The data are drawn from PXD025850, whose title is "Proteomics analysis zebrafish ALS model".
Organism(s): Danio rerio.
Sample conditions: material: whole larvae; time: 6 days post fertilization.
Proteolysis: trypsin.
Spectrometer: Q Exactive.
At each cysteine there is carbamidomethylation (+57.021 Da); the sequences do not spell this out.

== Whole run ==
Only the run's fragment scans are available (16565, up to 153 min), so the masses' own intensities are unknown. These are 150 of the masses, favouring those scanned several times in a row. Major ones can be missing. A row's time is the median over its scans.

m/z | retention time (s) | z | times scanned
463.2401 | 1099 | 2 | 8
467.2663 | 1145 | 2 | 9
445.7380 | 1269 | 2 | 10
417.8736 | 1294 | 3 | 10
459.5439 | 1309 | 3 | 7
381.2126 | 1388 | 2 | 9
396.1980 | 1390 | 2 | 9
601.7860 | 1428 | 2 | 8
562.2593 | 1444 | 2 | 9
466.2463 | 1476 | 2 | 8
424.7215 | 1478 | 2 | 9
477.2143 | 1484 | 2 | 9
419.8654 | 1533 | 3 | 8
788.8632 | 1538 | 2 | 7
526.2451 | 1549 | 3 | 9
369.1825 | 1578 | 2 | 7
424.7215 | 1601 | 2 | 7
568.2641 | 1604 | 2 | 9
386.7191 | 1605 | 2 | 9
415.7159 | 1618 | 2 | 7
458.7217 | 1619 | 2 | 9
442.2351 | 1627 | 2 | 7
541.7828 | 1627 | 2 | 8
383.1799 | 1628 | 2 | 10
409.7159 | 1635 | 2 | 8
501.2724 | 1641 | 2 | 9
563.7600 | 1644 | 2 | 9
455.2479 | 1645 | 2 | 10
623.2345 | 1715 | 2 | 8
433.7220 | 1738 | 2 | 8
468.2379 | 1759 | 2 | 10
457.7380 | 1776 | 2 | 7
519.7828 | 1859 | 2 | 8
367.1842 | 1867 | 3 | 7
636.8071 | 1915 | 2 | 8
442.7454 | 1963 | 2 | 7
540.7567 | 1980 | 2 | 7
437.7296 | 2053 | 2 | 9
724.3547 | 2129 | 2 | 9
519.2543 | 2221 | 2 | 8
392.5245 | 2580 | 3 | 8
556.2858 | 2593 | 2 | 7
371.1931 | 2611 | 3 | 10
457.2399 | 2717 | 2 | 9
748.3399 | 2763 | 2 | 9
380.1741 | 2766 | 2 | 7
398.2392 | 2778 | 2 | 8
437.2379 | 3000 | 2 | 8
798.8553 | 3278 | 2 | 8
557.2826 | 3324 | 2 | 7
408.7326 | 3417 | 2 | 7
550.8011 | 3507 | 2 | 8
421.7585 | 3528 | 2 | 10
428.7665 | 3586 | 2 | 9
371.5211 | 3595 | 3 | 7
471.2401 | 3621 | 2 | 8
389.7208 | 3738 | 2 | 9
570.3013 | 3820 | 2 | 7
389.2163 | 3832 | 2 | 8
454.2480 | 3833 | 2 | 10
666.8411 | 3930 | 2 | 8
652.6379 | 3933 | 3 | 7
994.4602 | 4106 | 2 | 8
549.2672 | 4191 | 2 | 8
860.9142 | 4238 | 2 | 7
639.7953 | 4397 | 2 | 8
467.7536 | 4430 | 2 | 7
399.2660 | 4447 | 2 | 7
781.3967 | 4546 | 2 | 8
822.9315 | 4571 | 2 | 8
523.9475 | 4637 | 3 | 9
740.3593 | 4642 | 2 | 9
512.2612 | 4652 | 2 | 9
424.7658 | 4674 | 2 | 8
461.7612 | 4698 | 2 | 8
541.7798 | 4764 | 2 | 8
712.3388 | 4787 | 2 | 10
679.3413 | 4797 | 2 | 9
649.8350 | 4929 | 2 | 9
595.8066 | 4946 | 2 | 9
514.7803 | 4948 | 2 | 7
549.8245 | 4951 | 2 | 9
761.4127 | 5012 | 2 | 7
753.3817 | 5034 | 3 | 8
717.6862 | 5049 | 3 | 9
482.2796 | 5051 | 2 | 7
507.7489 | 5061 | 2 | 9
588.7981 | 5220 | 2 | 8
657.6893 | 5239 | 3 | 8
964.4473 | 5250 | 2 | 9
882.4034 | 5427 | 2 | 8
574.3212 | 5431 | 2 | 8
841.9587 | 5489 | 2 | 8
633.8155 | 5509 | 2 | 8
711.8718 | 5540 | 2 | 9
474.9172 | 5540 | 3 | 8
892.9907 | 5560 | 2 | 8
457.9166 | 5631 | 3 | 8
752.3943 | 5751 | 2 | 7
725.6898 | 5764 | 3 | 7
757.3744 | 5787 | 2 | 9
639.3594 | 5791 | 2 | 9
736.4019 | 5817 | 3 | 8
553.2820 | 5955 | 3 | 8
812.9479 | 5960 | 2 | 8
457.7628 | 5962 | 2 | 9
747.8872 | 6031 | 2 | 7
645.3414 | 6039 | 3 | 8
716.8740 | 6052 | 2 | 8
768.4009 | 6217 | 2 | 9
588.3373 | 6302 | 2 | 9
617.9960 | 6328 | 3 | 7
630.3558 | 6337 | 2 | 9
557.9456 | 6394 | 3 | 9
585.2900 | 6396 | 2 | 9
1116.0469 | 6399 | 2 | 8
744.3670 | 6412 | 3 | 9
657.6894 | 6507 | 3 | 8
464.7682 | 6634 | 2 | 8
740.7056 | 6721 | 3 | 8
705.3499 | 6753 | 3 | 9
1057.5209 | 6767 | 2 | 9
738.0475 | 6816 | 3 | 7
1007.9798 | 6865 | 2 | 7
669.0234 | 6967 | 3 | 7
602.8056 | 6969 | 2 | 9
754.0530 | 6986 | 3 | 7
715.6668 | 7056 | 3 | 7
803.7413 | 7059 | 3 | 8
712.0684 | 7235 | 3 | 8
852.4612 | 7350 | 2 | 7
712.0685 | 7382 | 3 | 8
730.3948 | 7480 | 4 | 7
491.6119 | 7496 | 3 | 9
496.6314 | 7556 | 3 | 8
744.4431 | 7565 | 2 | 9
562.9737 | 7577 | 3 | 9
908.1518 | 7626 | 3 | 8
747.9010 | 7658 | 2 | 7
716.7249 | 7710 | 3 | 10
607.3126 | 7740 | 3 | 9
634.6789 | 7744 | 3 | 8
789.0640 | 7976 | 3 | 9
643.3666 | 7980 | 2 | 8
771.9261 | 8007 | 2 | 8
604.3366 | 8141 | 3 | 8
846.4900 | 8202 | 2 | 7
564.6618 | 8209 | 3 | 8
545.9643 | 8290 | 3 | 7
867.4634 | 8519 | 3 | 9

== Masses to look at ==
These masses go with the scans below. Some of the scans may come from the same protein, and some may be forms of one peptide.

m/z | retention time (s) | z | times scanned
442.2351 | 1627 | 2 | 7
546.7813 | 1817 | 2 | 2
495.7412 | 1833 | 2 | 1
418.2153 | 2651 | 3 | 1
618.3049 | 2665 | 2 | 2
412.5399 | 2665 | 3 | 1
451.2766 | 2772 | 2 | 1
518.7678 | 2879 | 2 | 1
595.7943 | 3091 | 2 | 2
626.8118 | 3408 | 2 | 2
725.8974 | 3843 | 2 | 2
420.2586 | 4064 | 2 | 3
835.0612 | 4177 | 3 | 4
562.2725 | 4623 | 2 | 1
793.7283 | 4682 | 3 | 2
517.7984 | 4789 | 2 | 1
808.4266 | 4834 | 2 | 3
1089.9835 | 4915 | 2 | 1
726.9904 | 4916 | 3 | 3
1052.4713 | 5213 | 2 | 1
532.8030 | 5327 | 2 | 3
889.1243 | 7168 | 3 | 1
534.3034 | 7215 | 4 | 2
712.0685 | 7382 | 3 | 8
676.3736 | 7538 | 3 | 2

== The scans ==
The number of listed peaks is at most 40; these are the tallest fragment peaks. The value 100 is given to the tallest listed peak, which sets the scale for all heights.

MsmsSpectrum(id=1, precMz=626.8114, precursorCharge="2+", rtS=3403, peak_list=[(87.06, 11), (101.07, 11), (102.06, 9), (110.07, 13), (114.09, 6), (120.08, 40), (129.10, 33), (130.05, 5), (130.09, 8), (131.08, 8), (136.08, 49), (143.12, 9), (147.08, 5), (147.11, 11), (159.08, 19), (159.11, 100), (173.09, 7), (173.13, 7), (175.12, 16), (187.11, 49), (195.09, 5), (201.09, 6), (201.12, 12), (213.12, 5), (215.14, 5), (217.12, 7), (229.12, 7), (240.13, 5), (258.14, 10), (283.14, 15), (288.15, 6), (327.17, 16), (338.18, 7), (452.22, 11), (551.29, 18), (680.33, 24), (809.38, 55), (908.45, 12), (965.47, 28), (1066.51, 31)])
Best match: SVTGVEEVNYR
Assignment confidence: 99%
Not ruled out: none close
From: Calpain-9 (capn9, Q6DG44)
Assignments: 159.11 a2, 809.38 y6, 136.08 imm(Y), 187.11 b2, 1066.51 y9, 965.47 y8, 680.33 y5, 159.08 int(TG), 551.29 y4, 175.12 y1, 327.17 b4-H2O, 908.45 y7, 201.12 int(VT), 452.22 y3, 87.06 imm(N), 258.14 int(VTG), 102.06 imm(E), 131.08 int(TG-CO), 338.18 y2, 229.12 int(VE), 173.13 int(VT-CO), 288.15 b3, 240.13 int(VTG-H2O)

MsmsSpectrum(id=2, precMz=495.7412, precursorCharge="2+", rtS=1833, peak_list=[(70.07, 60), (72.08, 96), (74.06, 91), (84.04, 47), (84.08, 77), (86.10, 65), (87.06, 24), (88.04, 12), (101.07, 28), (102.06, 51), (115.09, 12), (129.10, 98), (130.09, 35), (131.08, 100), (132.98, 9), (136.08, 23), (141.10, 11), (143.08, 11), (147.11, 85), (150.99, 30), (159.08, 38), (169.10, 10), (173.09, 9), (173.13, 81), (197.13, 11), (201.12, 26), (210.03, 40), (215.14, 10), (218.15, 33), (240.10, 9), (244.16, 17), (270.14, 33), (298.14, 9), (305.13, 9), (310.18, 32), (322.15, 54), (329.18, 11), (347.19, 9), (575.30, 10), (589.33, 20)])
Best match: SAEQEVEAK
Assignment confidence: 99%
Not ruled out: none close
From: WD repeat-containing protein 75 (wdr75, Q7ZVR1)
Assignments: 131.08 a2, 129.10 y1-H2O, 72.08 imm(V), 147.11 y1, 84.08 imm(K-NH3), 102.06 imm(E), 84.04 imm(E-H2O), 159.08 b2, 130.09 y1-NH3, 218.15 y2, 101.07 imm(Q), 201.12 y2-NH3, 329.18 y3-H2O, 575.30 y5, 347.19 y3

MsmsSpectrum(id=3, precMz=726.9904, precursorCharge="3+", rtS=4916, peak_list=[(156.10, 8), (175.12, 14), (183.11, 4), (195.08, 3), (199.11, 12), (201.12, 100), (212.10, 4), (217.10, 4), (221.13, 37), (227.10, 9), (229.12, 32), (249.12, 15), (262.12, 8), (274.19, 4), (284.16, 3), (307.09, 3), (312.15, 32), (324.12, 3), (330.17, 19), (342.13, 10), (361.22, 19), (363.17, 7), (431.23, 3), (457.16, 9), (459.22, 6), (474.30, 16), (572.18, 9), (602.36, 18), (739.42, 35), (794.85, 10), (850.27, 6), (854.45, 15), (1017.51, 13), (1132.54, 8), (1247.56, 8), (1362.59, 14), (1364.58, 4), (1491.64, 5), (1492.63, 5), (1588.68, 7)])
Best match: DITFNPEDDDYDHQLSVR
Assignment confidence: 99%
Not ruled out: none close
From: Nucleophosmin (npm1a, E7FCU0)
Assignments: 201.12 a2, 221.13 int(TF-CO), 739.42 y6, 312.15 b3-H2O, 229.12 b2, 330.17 b3, 361.22 y3, 602.36 y5, 474.30 y4, 249.12 int(TF), 854.45 y7, 1362.59 y11, 175.12 y1, 1017.51 y8, 199.11 int(PE-CO), 342.13 int(PED), 794.85 y13(2+), 457.16 int(PEDD), 572.18 int(PEDDD), 227.10 int(PE), 1132.54 y9, 262.12 int(FN), 1247.56 y10, 1588.68 y13, 363.17 int(TFN), 459.22 b4-H2O, 1492.63 y12 isotope, 1491.64 y12, 274.19 y2, 212.10 int(NP), 324.12 int(PED-H2O)

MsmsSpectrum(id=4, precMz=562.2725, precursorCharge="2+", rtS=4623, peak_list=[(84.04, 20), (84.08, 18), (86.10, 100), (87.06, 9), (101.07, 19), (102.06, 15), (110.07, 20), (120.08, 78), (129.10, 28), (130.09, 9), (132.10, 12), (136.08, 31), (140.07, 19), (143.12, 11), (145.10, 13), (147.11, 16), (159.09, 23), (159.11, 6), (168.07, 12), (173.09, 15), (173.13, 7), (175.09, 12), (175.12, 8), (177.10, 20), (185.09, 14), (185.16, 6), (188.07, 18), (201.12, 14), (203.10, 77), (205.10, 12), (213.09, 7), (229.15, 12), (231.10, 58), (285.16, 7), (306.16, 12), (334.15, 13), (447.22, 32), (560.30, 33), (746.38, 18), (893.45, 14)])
Best match: TEFWLGNEK
Assignment confidence: 99%
Not ruled out: none close
From: Fgg protein (fgg, Q7ZVG7)
Assignments: 86.10 imm(L/I), 120.08 imm(F), 203.10 a2, 231.10 b2, 560.30 y5, 447.22 y4, 129.10 y1-H2O, 159.09 imm(W), 84.04 imm(E-H2O), 84.08 imm(K-NH3), 746.38 y6, 147.11 y1, 102.06 imm(E), 893.45 y7, 334.15 int(FW), 306.16 int(FW-CO), 87.06 imm(N), 130.09 y1-NH3, 285.16 int(LGN), 213.09 b2-H2O

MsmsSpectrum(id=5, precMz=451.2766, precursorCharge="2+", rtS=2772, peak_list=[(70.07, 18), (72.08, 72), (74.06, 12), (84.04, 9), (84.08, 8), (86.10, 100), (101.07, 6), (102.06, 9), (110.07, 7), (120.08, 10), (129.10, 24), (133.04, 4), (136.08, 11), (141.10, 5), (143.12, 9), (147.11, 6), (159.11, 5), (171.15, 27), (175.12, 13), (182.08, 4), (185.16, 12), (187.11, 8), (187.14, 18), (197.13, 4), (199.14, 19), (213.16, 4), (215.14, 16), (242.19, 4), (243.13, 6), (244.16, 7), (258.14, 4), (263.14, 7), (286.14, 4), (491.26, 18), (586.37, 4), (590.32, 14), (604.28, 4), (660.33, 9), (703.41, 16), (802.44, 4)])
Best match: VVIVTGGTR
Assignment confidence: 99%
Not ruled out: none close
From: 17-beta-hydroxysteroid dehydrogenase 14 (hsd17b14, Q6DEH9)
Assignments: 86.10 imm(L/I), 72.08 imm(V), 171.15 a2, 199.14 b2, 491.26 y5, 703.41 y7, 590.32 y6, 175.12 y1, 74.06 imm(T), 185.16 int(VI-CO), 213.16 int(VI), 258.14 int(VTG)

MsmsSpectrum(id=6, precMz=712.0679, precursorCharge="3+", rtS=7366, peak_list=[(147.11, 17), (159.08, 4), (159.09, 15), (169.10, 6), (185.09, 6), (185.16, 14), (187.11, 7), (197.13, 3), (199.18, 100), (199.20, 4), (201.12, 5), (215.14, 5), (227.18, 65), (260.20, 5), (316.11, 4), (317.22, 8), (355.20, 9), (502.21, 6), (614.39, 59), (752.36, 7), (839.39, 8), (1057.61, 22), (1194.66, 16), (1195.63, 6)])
Best match: ILVSAEDVLHSWAVPSLGIK
Assignment confidence: 90%
Not ruled out: none close
From: Cytochrome c oxidase subunit 2 (mt-co2, Q9MIY7)
Assignments: 199.18 a2, 227.18 b2, 614.39 y6, 1057.61 y10, 147.11 y1, 1194.66 y11, 159.09 imm(W), 355.20 int(AVPS), 317.22 y3, 187.11 int(VS), 169.10 int(VS-H2O), 185.09 int(PS), 201.12 int(SL), 260.20 y2, 316.11 int(AED), 159.08 int(SA), 197.13 int(VP)

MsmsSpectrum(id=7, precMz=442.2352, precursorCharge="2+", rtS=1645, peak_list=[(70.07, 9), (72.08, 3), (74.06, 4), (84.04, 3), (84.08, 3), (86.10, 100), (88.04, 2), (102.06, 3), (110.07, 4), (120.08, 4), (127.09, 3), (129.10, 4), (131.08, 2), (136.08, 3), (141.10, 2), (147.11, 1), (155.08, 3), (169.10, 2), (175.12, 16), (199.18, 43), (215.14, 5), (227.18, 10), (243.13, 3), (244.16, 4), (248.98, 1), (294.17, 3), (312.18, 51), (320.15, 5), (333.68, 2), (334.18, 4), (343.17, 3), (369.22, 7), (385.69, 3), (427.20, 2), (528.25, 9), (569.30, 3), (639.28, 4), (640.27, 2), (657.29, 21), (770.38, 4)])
Best match: LLETDHR
Assignment confidence: 99%
Not ruled out: none close
From: Cytochrome c oxidase subunit 2 (mt-co2, Q9MIY7)
Assignments: 86.10 imm(L/I), 312.18 y2, 199.18 a2, 657.29 y5, 175.12 y1, 227.18 b2, 528.25 y4, 320.15 y5-H2O(2+), 215.14 int(LE-CO), 639.28 y5-H2O, 770.38 y6, 74.06 imm(T), 110.07 imm(H), 243.13 int(LE), 84.04 imm(E-H2O), 294.17 y2-H2O, 102.06 imm(E), 385.69 y6(2+), 88.04 imm(D), 640.27 y5-NH3, 427.20 y3

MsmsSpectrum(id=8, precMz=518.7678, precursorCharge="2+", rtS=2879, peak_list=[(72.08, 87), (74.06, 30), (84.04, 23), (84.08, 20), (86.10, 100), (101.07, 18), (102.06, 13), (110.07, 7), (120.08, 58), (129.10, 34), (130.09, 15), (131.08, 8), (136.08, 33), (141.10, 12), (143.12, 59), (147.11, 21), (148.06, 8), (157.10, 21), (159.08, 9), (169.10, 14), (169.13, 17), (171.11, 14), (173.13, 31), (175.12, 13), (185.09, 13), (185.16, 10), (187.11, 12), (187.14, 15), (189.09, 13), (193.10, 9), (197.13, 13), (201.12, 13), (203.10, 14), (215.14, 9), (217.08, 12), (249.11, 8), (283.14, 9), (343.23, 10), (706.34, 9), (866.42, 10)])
Best match: AVFDVDKDK
Assignment confidence: 55%
Not ruled out: none close
From: Succinyl-CoA:3-ketoacid-coenzyme A transferase (oxct1a, Q6AZB2), if the peptide is right
Assignments: 72.08 imm(V), 143.12 a2, 120.08 imm(F), 129.10 y1-H2O, 147.11 y1, 84.08 imm(K-NH3), 130.09 y1-NH3, 171.11 b2, 866.42 y7

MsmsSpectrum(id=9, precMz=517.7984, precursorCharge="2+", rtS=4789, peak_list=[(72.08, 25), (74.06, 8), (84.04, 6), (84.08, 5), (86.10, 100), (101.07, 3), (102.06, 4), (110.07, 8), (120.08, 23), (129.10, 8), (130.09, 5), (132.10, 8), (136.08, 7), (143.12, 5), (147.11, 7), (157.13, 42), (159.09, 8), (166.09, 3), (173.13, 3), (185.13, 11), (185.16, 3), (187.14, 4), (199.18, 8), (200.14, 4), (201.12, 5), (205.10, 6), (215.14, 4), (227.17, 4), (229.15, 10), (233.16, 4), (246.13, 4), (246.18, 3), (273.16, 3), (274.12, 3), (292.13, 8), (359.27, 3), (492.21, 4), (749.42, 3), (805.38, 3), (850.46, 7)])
Best match: AITGDFALVK
Assignment confidence: 99%
Not ruled out: none close
From: a variant or close relative of Succinyl-CoA:3-ketoacid-coenzyme A transferase (oxct1a, Q6AZB2)
Assignments: 86.10 imm(L/I), 157.13 a2, 72.08 imm(V), 120.08 imm(F), 185.13 b2, 229.15 y2-NH3, 129.10 y1-H2O, 74.06 imm(T), 147.11 y1, 850.46 y8, 84.08 imm(K-NH3), 130.09 y1-NH3, 215.14 int(IT), 187.14 int(IT-CO), 246.18 y2, 749.42 y7, 359.27 y3

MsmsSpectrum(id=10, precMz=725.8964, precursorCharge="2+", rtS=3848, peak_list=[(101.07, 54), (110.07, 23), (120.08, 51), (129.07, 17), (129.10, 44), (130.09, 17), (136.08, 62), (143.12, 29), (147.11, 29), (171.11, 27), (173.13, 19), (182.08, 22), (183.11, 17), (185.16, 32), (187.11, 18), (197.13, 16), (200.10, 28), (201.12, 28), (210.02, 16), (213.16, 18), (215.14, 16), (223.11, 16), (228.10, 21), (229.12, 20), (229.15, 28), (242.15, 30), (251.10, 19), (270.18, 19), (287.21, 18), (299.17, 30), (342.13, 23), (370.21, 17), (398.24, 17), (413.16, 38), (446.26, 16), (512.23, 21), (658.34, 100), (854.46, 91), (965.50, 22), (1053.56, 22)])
Best match: VGLQAQPVPDEAVK
Assignment confidence: 90%
Not ruled out: none close
From: Ankyrin-3 isoform X1 (ank3b, A0AC58GX00)
Assignments: 658.34 y6, 854.46 y8, 101.07 imm(Q), 129.10 a2, 413.16 int(PDEA), 299.17 int(GLQ), 147.11 y1, 229.15 y2-NH3, 342.13 int(PDE), 965.50 y9-NH3, 1053.56 y10, 512.23 int(PDEAV), 270.18 b3, 398.24 b4, 130.09 y1-NH3, 370.21 int(GLQA), 446.26 y4

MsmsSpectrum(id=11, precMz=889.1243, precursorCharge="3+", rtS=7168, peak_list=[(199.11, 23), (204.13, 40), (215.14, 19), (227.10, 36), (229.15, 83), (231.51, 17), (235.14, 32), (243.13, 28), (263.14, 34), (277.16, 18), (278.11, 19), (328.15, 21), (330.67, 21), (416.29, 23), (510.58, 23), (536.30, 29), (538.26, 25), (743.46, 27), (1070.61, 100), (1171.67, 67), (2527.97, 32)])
Best match: YVWGAQEGGTFANITPTEIDVLVGK
Assignment confidence: 90%
Not ruled out: none close
From: Profilin (pfn2b, A0A0R4IPL1)
Assignments: 1070.61 y10, 1171.67 y11, 204.13 y2, 263.14 b2, 235.14 a2, 243.13 int(EI), 743.46 y7, 416.29 y4, 199.11 int(TP), 328.15 int(PTE), 215.14 int(IT)

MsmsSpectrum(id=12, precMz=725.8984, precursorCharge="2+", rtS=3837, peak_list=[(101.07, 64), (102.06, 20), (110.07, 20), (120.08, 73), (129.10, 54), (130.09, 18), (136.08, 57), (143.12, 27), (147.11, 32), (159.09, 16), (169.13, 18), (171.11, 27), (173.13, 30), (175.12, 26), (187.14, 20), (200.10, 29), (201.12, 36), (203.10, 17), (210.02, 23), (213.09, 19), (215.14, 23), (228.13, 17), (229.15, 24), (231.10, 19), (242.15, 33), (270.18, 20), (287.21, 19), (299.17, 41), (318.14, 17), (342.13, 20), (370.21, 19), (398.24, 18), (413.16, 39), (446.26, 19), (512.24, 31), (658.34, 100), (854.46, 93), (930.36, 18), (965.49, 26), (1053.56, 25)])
The same precursor as scan 10 and at about the same time. Recurring here: scan 10's b3, b4, y1, y4, y6, y8 and y10.
Best match: VGLQAQPVPDEAVK
Assignment confidence: 90%
Not ruled out: none close
From: Ankyrin-3 isoform X1 (ank3b, A0AC58GX00)
Assignments: 658.34 y6, 854.46 y8, 101.07 imm(Q), 129.10 a2, 299.17 int(GLQ), 413.16 int(PDEA), 147.11 y1, 512.24 int(PDEAV), 965.49 y9-NH3, 1053.56 y10, 229.15 y2-NH3, 342.13 int(PDE), 270.18 b3, 102.06 imm(E), 446.26 y4, 370.21 int(GLQA), 398.24 b4, 130.09 y1-NH3

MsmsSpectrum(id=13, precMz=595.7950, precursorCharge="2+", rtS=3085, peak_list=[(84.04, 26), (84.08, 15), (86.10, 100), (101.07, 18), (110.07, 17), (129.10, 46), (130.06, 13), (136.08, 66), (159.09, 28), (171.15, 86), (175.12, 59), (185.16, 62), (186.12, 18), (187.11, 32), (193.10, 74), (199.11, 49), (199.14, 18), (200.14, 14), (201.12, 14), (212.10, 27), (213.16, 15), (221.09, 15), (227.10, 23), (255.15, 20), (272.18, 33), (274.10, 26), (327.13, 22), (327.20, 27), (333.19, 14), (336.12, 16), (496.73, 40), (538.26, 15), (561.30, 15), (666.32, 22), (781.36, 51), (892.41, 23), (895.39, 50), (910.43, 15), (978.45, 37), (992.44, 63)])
Best match: VVPNDQTFDR
Assignment confidence: 99%
Not ruled out: none close
From: Calpain-9 (capn9, Q6DG44)
Assignments: 171.15 a2, 992.44 y8, 175.12 y1, 895.39 y7, 496.73 y8(2+), 84.04 imm(Q-NH3), 666.32 y5, 327.13 int(PND), 101.07 imm(Q), 199.14 b2, 538.26 y4

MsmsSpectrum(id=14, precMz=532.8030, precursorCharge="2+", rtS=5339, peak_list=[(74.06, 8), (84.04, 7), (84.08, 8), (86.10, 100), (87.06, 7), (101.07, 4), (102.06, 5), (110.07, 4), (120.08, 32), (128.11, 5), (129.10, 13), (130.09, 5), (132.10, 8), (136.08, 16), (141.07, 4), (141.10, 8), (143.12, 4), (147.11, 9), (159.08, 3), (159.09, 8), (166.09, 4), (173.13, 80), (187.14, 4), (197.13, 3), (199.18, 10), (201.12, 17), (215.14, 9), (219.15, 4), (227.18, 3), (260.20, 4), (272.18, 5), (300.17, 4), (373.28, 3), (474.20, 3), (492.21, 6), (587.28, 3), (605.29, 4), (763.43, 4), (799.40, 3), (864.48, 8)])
Best match: SITGDFALIK
Assignment confidence: 99%
Not ruled out: none close
From: Succinyl-CoA:3-ketoacid-coenzyme A transferase (oxct1a, Q6AZB2)
Assignments: 86.10 imm(L/I), 173.13 a2, 120.08 imm(F), 201.12 b2, 129.10 y1-H2O, 199.18 int(LI-CO), 147.11 y1, 215.14 int(IT), 864.48 y8, 84.08 imm(K-NH3), 74.06 imm(T), 130.09 y1-NH3, 260.20 y2, 763.43 y7, 141.07 int(TG-H2O), 187.14 int(IT-CO), 197.13 int(IT-H2O), 227.18 int(LI), 159.08 int(TG), 373.28 y3

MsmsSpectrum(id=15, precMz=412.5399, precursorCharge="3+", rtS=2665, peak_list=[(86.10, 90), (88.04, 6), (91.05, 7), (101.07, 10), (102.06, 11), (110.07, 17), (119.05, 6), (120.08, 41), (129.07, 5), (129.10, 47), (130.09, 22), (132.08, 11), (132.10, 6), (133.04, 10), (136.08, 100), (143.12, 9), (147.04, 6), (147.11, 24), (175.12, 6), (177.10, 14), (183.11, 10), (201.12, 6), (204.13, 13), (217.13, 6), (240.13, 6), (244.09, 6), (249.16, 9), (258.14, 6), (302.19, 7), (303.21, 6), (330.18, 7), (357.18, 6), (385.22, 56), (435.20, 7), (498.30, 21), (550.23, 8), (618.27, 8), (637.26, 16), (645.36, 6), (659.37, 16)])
Best match: RLDLTSDCQK
Assignment confidence: 99%
Not ruled out: none close
From: BetagammaX-crystallin (crybgx, Q45FX8)
Assignments: 86.10 imm(L/I), 385.22 b3, 129.10 y1-H2O, 147.11 y1, 130.09 y1-NH3, 498.30 b4, 637.26 y5, 101.07 imm(Q), 133.04 imm(C(cam)), 550.23 y4, 435.20 y3, 258.14 y2-NH3, 88.04 imm(D)

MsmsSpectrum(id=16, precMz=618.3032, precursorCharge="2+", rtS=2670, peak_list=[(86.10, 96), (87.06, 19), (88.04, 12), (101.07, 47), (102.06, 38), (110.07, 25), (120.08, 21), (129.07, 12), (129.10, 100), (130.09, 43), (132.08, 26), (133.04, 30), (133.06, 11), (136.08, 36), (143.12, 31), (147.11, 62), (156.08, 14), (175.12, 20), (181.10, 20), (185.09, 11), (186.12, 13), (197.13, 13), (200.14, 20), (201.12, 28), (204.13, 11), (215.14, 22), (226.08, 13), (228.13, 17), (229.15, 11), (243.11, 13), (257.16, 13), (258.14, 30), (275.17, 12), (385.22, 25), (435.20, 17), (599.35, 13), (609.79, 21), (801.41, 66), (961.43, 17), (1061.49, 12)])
The same neutral mass as scan 15, in a different charge state and at about the same time. Shared peaks include scan 15's b3, y1 and y3.
Best match: RLDLTSDCQK
Assignment confidence: 99%
Not ruled out: none close
From: BetagammaX-crystallin (crybgx, Q45FX8)
Assignments: 129.10 y1-H2O, 86.10 imm(L/I), 801.41 b7, 147.11 y1, 101.07 imm(Q), 130.09 y1-NH3, 133.04 imm(C(cam)), 258.14 y2-NH3, 385.22 b3, 609.79 p-NH3(2+), 435.20 y3, 961.43 b8, 599.35 b5, 257.16 y2-H2O, 88.04 imm(D), 1061.49 y9-H2O, 275.17 y2

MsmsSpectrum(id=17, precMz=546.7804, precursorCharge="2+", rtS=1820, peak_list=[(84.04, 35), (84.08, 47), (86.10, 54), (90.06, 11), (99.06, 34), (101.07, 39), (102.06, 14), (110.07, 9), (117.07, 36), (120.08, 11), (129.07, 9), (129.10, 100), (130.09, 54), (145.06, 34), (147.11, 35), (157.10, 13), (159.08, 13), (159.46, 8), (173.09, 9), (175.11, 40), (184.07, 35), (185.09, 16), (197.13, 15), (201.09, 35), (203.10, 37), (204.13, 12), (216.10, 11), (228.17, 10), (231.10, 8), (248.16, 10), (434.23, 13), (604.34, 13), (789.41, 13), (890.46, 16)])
Best match: TTTGQGLGTEK
Assignment confidence: 99%
Not ruled out: none close
From: Ankyrin-3 isoform X1 (ank3b, A0AC58GX00)
Assignments: 129.10 y1-H2O, 86.10 imm(L/I), 130.09 y1-NH3, 84.08 imm(K-NH3), 175.11 a2, 101.07 imm(Q), 203.10 b2, 84.04 imm(E-H2O), 147.11 y1, 185.09 b2-H2O, 890.46 y9, 102.06 imm(E), 604.34 y6, 434.23 y4, 789.41 y8

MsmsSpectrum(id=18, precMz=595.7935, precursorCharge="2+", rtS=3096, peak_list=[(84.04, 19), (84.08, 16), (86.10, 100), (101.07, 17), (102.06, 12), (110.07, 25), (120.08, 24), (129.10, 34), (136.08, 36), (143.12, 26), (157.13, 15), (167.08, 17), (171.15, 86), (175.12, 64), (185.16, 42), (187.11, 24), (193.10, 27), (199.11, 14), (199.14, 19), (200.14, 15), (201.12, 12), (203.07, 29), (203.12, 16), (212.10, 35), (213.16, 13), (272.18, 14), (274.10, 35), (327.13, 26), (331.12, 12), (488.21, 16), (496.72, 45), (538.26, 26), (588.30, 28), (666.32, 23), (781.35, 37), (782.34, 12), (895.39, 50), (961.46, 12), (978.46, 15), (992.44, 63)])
Same precursor as scan 13 and at about the same time. Shared peaks include scan 13's b2, y1, y4, y5, y7, y8 and y8(2+).
Best match: VVPNDQTFDR
Assignment confidence: 99%
Not ruled out: none close
From: Calpain-9 (capn9, Q6DG44)
Assignments: 171.15 a2, 175.12 y1, 992.44 y8, 895.39 y7, 496.72 y8(2+), 781.35 y6, 538.26 y4, 327.13 int(PND), 120.08 imm(F), 666.32 y5, 84.04 imm(Q-NH3), 199.14 b2, 101.07 imm(Q), 488.21 y8-NH3(2+)

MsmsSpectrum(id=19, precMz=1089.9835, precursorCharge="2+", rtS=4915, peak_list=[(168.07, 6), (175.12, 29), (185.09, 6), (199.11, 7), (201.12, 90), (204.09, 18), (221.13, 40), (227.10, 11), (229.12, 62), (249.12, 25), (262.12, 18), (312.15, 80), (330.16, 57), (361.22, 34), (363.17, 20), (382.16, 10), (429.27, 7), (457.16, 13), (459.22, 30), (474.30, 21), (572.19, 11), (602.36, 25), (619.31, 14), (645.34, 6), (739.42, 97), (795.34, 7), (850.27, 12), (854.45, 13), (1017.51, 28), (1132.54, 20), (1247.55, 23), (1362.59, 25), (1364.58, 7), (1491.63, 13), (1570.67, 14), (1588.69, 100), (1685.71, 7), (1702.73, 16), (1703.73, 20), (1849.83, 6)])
The same neutral mass as scan 3, at another charge and at about the same time. The peaks in common include scan 3's y6, y7, y8, y9, y10, y11, y12 and y13.
Best match: DITFNPEDDDYDHQLSVR
Assignment confidence: 99%
Not ruled out: none close
From: Nucleophosmin (npm1a, E7FCU0)
Assignments: 1588.69 y13, 739.42 y6, 201.12 a2, 312.15 b3-H2O, 229.12 b2, 330.16 b3, 221.13 int(TF-CO), 361.22 y3, 459.22 b4-H2O, 175.12 y1, 1017.51 y8, 249.12 int(TF), 1362.59 y11, 602.36 y5, 1247.55 y10, 474.30 y4, 1132.54 y9, 1703.73 y14 isotope, 363.17 int(TFN), 262.12 int(FN), 1702.73 y14, 1570.67 y13-H2O, 854.45 y7, 1491.63 y12, 457.16 int(PEDD), 227.10 int(PE), 1685.71 y14-NH3, 199.11 int(PE-CO)

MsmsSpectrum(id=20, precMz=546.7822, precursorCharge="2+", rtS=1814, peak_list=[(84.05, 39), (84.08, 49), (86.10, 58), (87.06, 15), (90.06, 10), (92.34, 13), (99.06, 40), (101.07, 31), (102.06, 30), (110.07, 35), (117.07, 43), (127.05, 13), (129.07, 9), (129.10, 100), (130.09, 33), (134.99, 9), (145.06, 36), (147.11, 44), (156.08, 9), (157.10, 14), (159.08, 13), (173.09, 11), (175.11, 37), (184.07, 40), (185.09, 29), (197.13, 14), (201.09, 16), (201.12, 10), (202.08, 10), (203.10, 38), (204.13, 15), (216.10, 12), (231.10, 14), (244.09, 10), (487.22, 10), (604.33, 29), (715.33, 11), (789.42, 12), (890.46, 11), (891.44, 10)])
Same precursor as scan 17 and at about the same time. The peaks in common include that scan's b2, y1, y6, y8 and y9.
Best match: TTTGQGLGTEK
Assignment confidence: 90%
Not ruled out: none close
From: Ankyrin-3 isoform X1 (ank3b, A0AC58GX00)
Assignments: 129.10 y1-H2O, 86.10 imm(L/I), 84.08 imm(K-NH3), 147.11 y1, 84.05 imm(E-H2O), 203.10 b2, 175.11 a2, 130.09 y1-NH3, 101.07 imm(Q), 102.06 imm(E), 604.33 y6, 185.09 b2-H2O, 789.42 y8, 890.46 y9

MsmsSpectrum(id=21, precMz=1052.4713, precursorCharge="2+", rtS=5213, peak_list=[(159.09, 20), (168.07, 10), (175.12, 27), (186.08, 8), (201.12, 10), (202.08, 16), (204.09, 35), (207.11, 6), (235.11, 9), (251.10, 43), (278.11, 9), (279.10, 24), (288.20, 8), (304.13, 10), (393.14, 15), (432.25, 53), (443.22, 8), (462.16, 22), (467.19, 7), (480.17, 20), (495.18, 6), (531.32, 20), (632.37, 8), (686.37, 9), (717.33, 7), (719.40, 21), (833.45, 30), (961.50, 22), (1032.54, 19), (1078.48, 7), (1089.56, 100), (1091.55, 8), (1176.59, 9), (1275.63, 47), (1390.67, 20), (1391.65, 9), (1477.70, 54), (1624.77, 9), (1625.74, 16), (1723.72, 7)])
Best match: DYNSFSDWGAQNSTVGSIR
Assignment confidence: 99%
Not ruled out: none close
From: BetagammaX-crystallin (crybgx, Q45FX8)
Assignments: 1089.56 y11, 1477.70 y14, 432.25 y4, 1275.63 y12, 251.10 a2, 833.45 y8, 175.12 y1, 279.10 b2, 462.16 b4-H2O, 961.50 y9, 719.40 y7, 1390.67 y13, 531.32 y5, 480.17 b4, 159.09 imm(W), 1032.54 y10, 202.08 int(NS), 393.14 b3, 201.12 int(TV), 235.11 int(SF), 278.11 int(YN), 1624.77 y15, 288.20 y2, 632.37 y6, 207.11 int(SF-CO)

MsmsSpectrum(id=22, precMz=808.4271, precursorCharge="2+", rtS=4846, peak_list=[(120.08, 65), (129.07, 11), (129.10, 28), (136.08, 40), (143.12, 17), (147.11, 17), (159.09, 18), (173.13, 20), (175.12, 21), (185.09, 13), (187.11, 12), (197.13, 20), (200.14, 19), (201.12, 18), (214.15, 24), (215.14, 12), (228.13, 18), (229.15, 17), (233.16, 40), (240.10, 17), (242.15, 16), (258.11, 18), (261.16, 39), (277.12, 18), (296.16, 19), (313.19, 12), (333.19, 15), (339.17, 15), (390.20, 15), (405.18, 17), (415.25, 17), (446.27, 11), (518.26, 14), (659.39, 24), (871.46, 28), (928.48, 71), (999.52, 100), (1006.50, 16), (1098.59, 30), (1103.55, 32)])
Best match: LFEQVAGPDNVISAR
Assignment confidence: 99%
Not ruled out: none close
From: Calpain-9 (capn9, Q6DG44)
Assignments: 999.52 y10, 928.48 y9, 120.08 imm(F), 233.16 a2, 261.16 b2, 1098.59 y11, 871.46 y8, 659.39 y6, 175.12 y1, 173.13 int(IS-CO), 200.14 int(QV-CO), 277.12 int(FE), 201.12 int(IS), 258.11 int(EQ), 228.13 int(QV), 405.18 int(FEQ), 240.10 int(EQ-H2O), 390.20 b3, 333.19 y3, 518.26 b4, 446.27 y4, 129.07 int(AG)

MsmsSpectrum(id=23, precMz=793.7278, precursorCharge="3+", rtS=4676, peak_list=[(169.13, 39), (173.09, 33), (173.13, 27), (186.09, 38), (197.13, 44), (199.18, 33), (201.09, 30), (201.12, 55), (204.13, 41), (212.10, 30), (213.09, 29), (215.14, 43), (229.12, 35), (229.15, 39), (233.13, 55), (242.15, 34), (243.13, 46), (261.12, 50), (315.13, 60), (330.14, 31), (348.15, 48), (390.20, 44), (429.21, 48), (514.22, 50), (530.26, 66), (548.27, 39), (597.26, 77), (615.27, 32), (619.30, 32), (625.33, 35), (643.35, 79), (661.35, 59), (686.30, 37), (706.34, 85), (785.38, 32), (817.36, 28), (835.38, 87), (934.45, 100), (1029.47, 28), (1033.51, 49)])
Best match: PYSVTLPGSSGQTAVVESTQADGK
Assignment confidence: 90%
Not ruled out: none close
From: Calpain-9 (capn9, Q6DG44)
Assignments: 934.45 y9, 835.38 y8, 706.34 y7, 643.35 b6-H2O, 530.26 b5-H2O, 315.13 int(QAD), 661.35 b6, 233.13 a2, 201.12 int(VT), 514.22 int(PGSSGQ), 261.12 b2, 1033.51 y10, 429.21 b4-H2O, 348.15 b3, 197.13 int(TL-H2O), 390.20 y4, 215.14 int(TL), 204.13 y2, 548.27 b5, 186.09 int(GQ), 229.12 int(VE), 173.09 int(TA), 619.30 y6, 330.14 b3-H2O, 817.36 y8-H2O, 173.13 int(VT-CO)

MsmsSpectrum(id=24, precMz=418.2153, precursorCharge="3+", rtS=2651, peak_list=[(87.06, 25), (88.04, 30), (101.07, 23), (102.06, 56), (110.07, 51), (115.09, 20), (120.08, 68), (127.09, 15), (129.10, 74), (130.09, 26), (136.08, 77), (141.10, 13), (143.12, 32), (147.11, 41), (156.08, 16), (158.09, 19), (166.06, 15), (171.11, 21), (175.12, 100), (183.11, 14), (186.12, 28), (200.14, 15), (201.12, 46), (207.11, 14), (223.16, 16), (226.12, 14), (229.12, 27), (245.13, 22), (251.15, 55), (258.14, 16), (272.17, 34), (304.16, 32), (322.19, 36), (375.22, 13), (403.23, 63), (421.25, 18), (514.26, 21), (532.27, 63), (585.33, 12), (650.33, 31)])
Best match: LHAVNDAEVER
Assignment confidence: 99%
Not ruled out: none close
From: Enoyl-CoA delta isomerase 2 (eci2, A0A8M1N0S4)
Assignments: 175.12 y1, 403.23 y3, 532.27 y4, 102.06 imm(E), 251.15 b2, 110.07 imm(H), 322.19 b3, 304.16 y2, 650.33 b6, 88.04 imm(D), 87.06 imm(N), 514.26 y4-H2O, 158.09 y1-NH3, 421.25 b4, 223.16 a2

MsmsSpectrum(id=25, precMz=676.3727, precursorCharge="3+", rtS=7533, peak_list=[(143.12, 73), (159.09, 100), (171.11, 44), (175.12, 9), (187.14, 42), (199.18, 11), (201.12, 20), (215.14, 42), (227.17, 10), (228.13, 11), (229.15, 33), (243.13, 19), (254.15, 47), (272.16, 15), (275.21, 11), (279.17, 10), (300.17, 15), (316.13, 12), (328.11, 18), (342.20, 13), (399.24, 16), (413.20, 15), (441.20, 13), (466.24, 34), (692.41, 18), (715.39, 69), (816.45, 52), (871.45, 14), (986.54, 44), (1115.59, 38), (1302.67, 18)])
Best match: GLTLIEVWEGLTPDDIKK
Assignment confidence: 90%
Not ruled out: none close
From: Succinyl-CoA:3-ketoacid-coenzyme A transferase (oxct1a, Q6AZB2)
Assignments: 159.09 imm(W), 143.12 a2, 715.39 y6, 816.45 y7, 254.15 b3-H2O, 986.54 y9, 171.11 b2, 215.14 int(LT), 187.14 int(LT-CO), 1115.59 y10, 243.13 int(IE), 328.11 int(PDD), 272.16 b3, 342.20 int(IEV), 441.20 int(PDDI), 316.13 int(WE), 199.18 int(LI-CO), 275.21 y2, 227.17 int(LI)

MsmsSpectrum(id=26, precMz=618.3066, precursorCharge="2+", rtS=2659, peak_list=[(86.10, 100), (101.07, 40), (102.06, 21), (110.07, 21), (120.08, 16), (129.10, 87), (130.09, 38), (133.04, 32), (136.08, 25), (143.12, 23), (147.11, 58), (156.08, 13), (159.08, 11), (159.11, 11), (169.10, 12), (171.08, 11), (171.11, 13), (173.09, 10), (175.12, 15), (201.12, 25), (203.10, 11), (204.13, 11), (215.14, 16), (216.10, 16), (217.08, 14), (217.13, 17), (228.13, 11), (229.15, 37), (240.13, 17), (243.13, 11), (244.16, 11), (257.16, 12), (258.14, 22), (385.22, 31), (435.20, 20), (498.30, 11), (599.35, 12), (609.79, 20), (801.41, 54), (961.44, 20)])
Same neutral mass as scan 15, in a different charge state and at about the same time. Recurring here: scan 15's b3, b4, y1 and y3.
Best match: RLDLTSDCQK
Assignment confidence: 99%
Not ruled out: none close
From: BetagammaX-crystallin (crybgx, Q45FX8)
Assignments: 86.10 imm(L/I), 129.10 y1-H2O, 147.11 y1, 801.41 b7, 101.07 imm(Q), 130.09 y1-NH3, 133.04 imm(C(cam)), 385.22 b3, 258.14 y2-NH3, 609.79 p-NH3(2+), 435.20 y3, 961.44 b8, 215.14 int(LT), 599.35 b5, 257.16 y2-H2O, 498.30 b4

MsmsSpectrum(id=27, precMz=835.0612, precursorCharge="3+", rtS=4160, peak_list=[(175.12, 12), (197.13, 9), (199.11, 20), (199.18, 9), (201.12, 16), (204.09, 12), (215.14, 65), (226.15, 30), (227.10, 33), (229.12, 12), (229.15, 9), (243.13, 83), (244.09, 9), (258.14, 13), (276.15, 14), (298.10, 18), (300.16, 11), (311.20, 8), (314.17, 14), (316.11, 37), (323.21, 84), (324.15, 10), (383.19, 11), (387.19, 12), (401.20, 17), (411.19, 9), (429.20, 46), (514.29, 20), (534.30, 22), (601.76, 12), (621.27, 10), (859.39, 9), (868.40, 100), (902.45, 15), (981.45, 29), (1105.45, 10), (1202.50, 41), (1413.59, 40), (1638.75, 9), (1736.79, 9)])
Best match: IEADLPEPPKPNPPEEETDEEK
Assignment confidence: 99%
Not ruled out: none close
From: Calpain-9 (capn9, Q6DG44)
Assignments: 868.40 y15(2+), 323.21 int(PPK), 243.13 b2, 215.14 a2, 429.20 b4, 1202.50 y10, 1413.59 y12, 316.11 int(EAD), 227.10 int(PE), 226.15 int(PK), 981.45 y17(2+), 534.30 int(PPKPN), 199.11 int(PE-CO), 298.10 int(EAD-H2O), 401.20 a4, 201.12 int(DL-CO), 314.17 b3, 276.15 y2, 258.14 y2-H2O, 229.12 int(DL), 601.76 y10(2+), 387.19 y3-H2O, 300.16 int(ADL), 324.15 int(PEP), 621.27 y5, 1105.45 y9, 411.19 b4-H2O, 859.39 y15-H2O(2+), 1638.75 y14

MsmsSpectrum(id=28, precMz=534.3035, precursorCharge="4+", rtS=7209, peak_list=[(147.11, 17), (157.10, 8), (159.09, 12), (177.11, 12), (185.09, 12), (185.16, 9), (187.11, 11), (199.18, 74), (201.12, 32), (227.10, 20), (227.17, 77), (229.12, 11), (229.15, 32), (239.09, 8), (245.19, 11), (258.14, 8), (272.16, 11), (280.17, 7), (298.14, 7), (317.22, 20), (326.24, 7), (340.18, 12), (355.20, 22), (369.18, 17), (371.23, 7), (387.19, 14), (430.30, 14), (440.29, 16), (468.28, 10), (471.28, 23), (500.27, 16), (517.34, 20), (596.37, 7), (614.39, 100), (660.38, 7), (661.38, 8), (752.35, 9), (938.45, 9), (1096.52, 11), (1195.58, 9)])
The same neutral mass as scan 6, in a different charge state, but 3 min earlier. Shared peaks include scan 6's b2, y1, y3 and y6.
Best match: ILVSAEDVLHSWAVPSLGIK
Assignment confidence: 90%
Not ruled out: none close
From: Cytochrome c oxidase subunit 2 (mt-co2, Q9MIY7)
Assignments: 614.39 y6, 227.17 b2, 199.18 a2, 201.12 int(SL), 355.20 int(AVPS), 517.34 y5, 317.22 y3, 147.11 y1, 387.19 int(VSAE), 430.30 y4, 185.09 int(PS), 159.09 imm(W), 187.11 int(VS), 468.28 int(PSLGI), 157.10 int(PS-CO), 258.14 int(VSA), 326.24 b3, 371.23 int(LVSA), 596.37 y6-H2O

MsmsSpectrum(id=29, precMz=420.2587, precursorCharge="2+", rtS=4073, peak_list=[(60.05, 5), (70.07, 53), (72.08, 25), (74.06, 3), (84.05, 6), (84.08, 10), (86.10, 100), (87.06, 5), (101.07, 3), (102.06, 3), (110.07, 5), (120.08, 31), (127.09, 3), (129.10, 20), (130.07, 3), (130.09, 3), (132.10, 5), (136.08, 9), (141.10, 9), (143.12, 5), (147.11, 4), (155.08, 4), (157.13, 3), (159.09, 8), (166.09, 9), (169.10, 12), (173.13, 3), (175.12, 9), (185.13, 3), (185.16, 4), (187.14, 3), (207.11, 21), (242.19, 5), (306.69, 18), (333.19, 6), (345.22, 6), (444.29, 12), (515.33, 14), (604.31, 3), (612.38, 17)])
Best match: GGLPAVGLR
Assignment confidence: 99%
Not ruled out: none close
From: Coatomer subunit alpha (copa, Q6DRK5)
Assignments: 86.10 imm(L/I), 70.07 imm(P), 72.08 imm(V), 306.69 y6(2+), 612.38 y6, 515.33 y5, 444.29 y4, 169.10 int(PA), 141.10 int(PA-CO), 175.12 y1, 345.22 y3, 87.06 a2

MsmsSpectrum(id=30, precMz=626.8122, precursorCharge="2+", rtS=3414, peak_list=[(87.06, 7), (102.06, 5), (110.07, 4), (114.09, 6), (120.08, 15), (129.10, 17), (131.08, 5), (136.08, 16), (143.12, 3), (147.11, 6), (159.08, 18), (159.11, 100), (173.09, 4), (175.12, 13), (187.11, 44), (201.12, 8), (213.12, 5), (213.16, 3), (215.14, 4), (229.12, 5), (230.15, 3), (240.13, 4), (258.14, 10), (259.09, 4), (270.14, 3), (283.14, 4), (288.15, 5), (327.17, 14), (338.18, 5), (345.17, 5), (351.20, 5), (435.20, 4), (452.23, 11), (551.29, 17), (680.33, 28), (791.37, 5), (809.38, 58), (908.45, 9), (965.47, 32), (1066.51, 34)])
Same precursor as scan 1 and at about the same time. Shared peaks include scan 1's y2, y3, y4, y5, y6, y7, y8 and y9.
Best match: SVTGVEEVNYR
Assignment confidence: 99%
Not ruled out: none close
From: Calpain-9 (capn9, Q6DG44)
Assignments: 159.11 a2, 809.38 y6, 187.11 b2, 1066.51 y9, 965.47 y8, 680.33 y5, 159.08 int(TG), 551.29 y4, 136.08 imm(Y), 327.17 b4-H2O, 175.12 y1, 452.23 y3, 258.14 int(VTG), 908.45 y7, 201.12 int(VT), 87.06 imm(N), 102.06 imm(E), 288.15 b3, 345.17 b4, 791.37 y6-H2O, 338.18 y2, 229.12 int(VE), 131.08 int(TG-CO), 435.20 y3-NH3, 240.13 int(VTG-H2O), 259.09 int(EE), 270.14 b3-H2O

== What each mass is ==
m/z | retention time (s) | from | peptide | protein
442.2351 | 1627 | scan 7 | LLETDHR | mt-co2
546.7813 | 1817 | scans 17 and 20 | TTTGQGLGTEK | ank3b
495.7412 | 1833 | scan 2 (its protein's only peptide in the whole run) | SAEQEVEAK | wdr75 (rests on one peptide)
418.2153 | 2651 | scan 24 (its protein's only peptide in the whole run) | LHAVNDAEVER | eci2 (rests on one peptide)
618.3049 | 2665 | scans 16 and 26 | RLDLTSDCQK | crybgx
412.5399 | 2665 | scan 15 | RLDLTSDCQK | crybgx
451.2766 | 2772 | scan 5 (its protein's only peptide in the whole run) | VVIVTGGTR | hsd17b14 (rests on one peptide)
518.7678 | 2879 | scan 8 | AVFDVDKDK (uncertain) | oxct1a, if the peptide is right
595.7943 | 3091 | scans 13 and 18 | VVPNDQTFDR | capn9
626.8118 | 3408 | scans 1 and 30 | SVTGVEEVNYR | capn9
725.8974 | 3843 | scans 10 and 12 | VGLQAQPVPDEAVK | ank3b
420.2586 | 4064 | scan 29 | GGLPAVGLR | copa
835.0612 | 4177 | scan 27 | IEADLPEPPKPNPPEEETDEEK | capn9
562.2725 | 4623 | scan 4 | TEFWLGNEK | fgg
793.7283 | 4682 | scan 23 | PYSVTLPGSSGQTAVVESTQADGK | capn9
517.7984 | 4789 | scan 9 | AITGDFALVK | a variant or close relative of oxct1a
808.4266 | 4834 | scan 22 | LFEQVAGPDNVISAR | capn9
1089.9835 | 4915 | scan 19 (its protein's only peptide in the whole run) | DITFNPEDDDYDHQLSVR | npm1a (rests on one peptide)
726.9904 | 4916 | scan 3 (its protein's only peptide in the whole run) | DITFNPEDDDYDHQLSVR | npm1a (rests on one peptide)
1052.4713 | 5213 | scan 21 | DYNSFSDWGAQNSTVGSIR | crybgx
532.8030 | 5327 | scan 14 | SITGDFALIK | oxct1a
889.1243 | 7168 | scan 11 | YVWGAQEGGTFANITPTEIDVLVGK | pfn2b
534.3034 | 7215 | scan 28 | ILVSAEDVLHSWAVPSLGIK | mt-co2
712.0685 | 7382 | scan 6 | ILVSAEDVLHSWAVPSLGIK | mt-co2
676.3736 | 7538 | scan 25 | GLTLIEVWEGLTPDDIKK | oxct1a

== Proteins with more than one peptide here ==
- Scans 1, 13, 18, 22, 23, 27 and 30: 5 peptides of Calpain-9 (capn9, Q6DG44). These scans cover residues 2-25, 114-123, 255-265, 498-519 and 524-538 of its 688 residues.
- Scans 6, 7 and 28: 2 peptides of Cytochrome c oxidase subunit 2 (mt-co2, Q9MIY7). These scans cover residues 135-141 and 152-171 of its 230 residues.
- Scans 9, 14 and 25: 3 peptides of Succinyl-CoA:3-ketoacid-coenzyme A transferase (oxct1a, Q6AZB2) or of its close relatives. Scan 8 may belong here too.
- Scans 10, 12, 17 and 20: 2 peptides of Ankyrin-3 isoform X1 (ank3b, A0AC58GX00). These scans cover residues 1194-1207 and 4170-4180 of its 4381 residues.
- Scans 15, 16, 21 and 26: 2 peptides of BetagammaX-crystallin (crybgx, Q45FX8). These scans cover residues 44-53 and 184-202 of its 207 residues.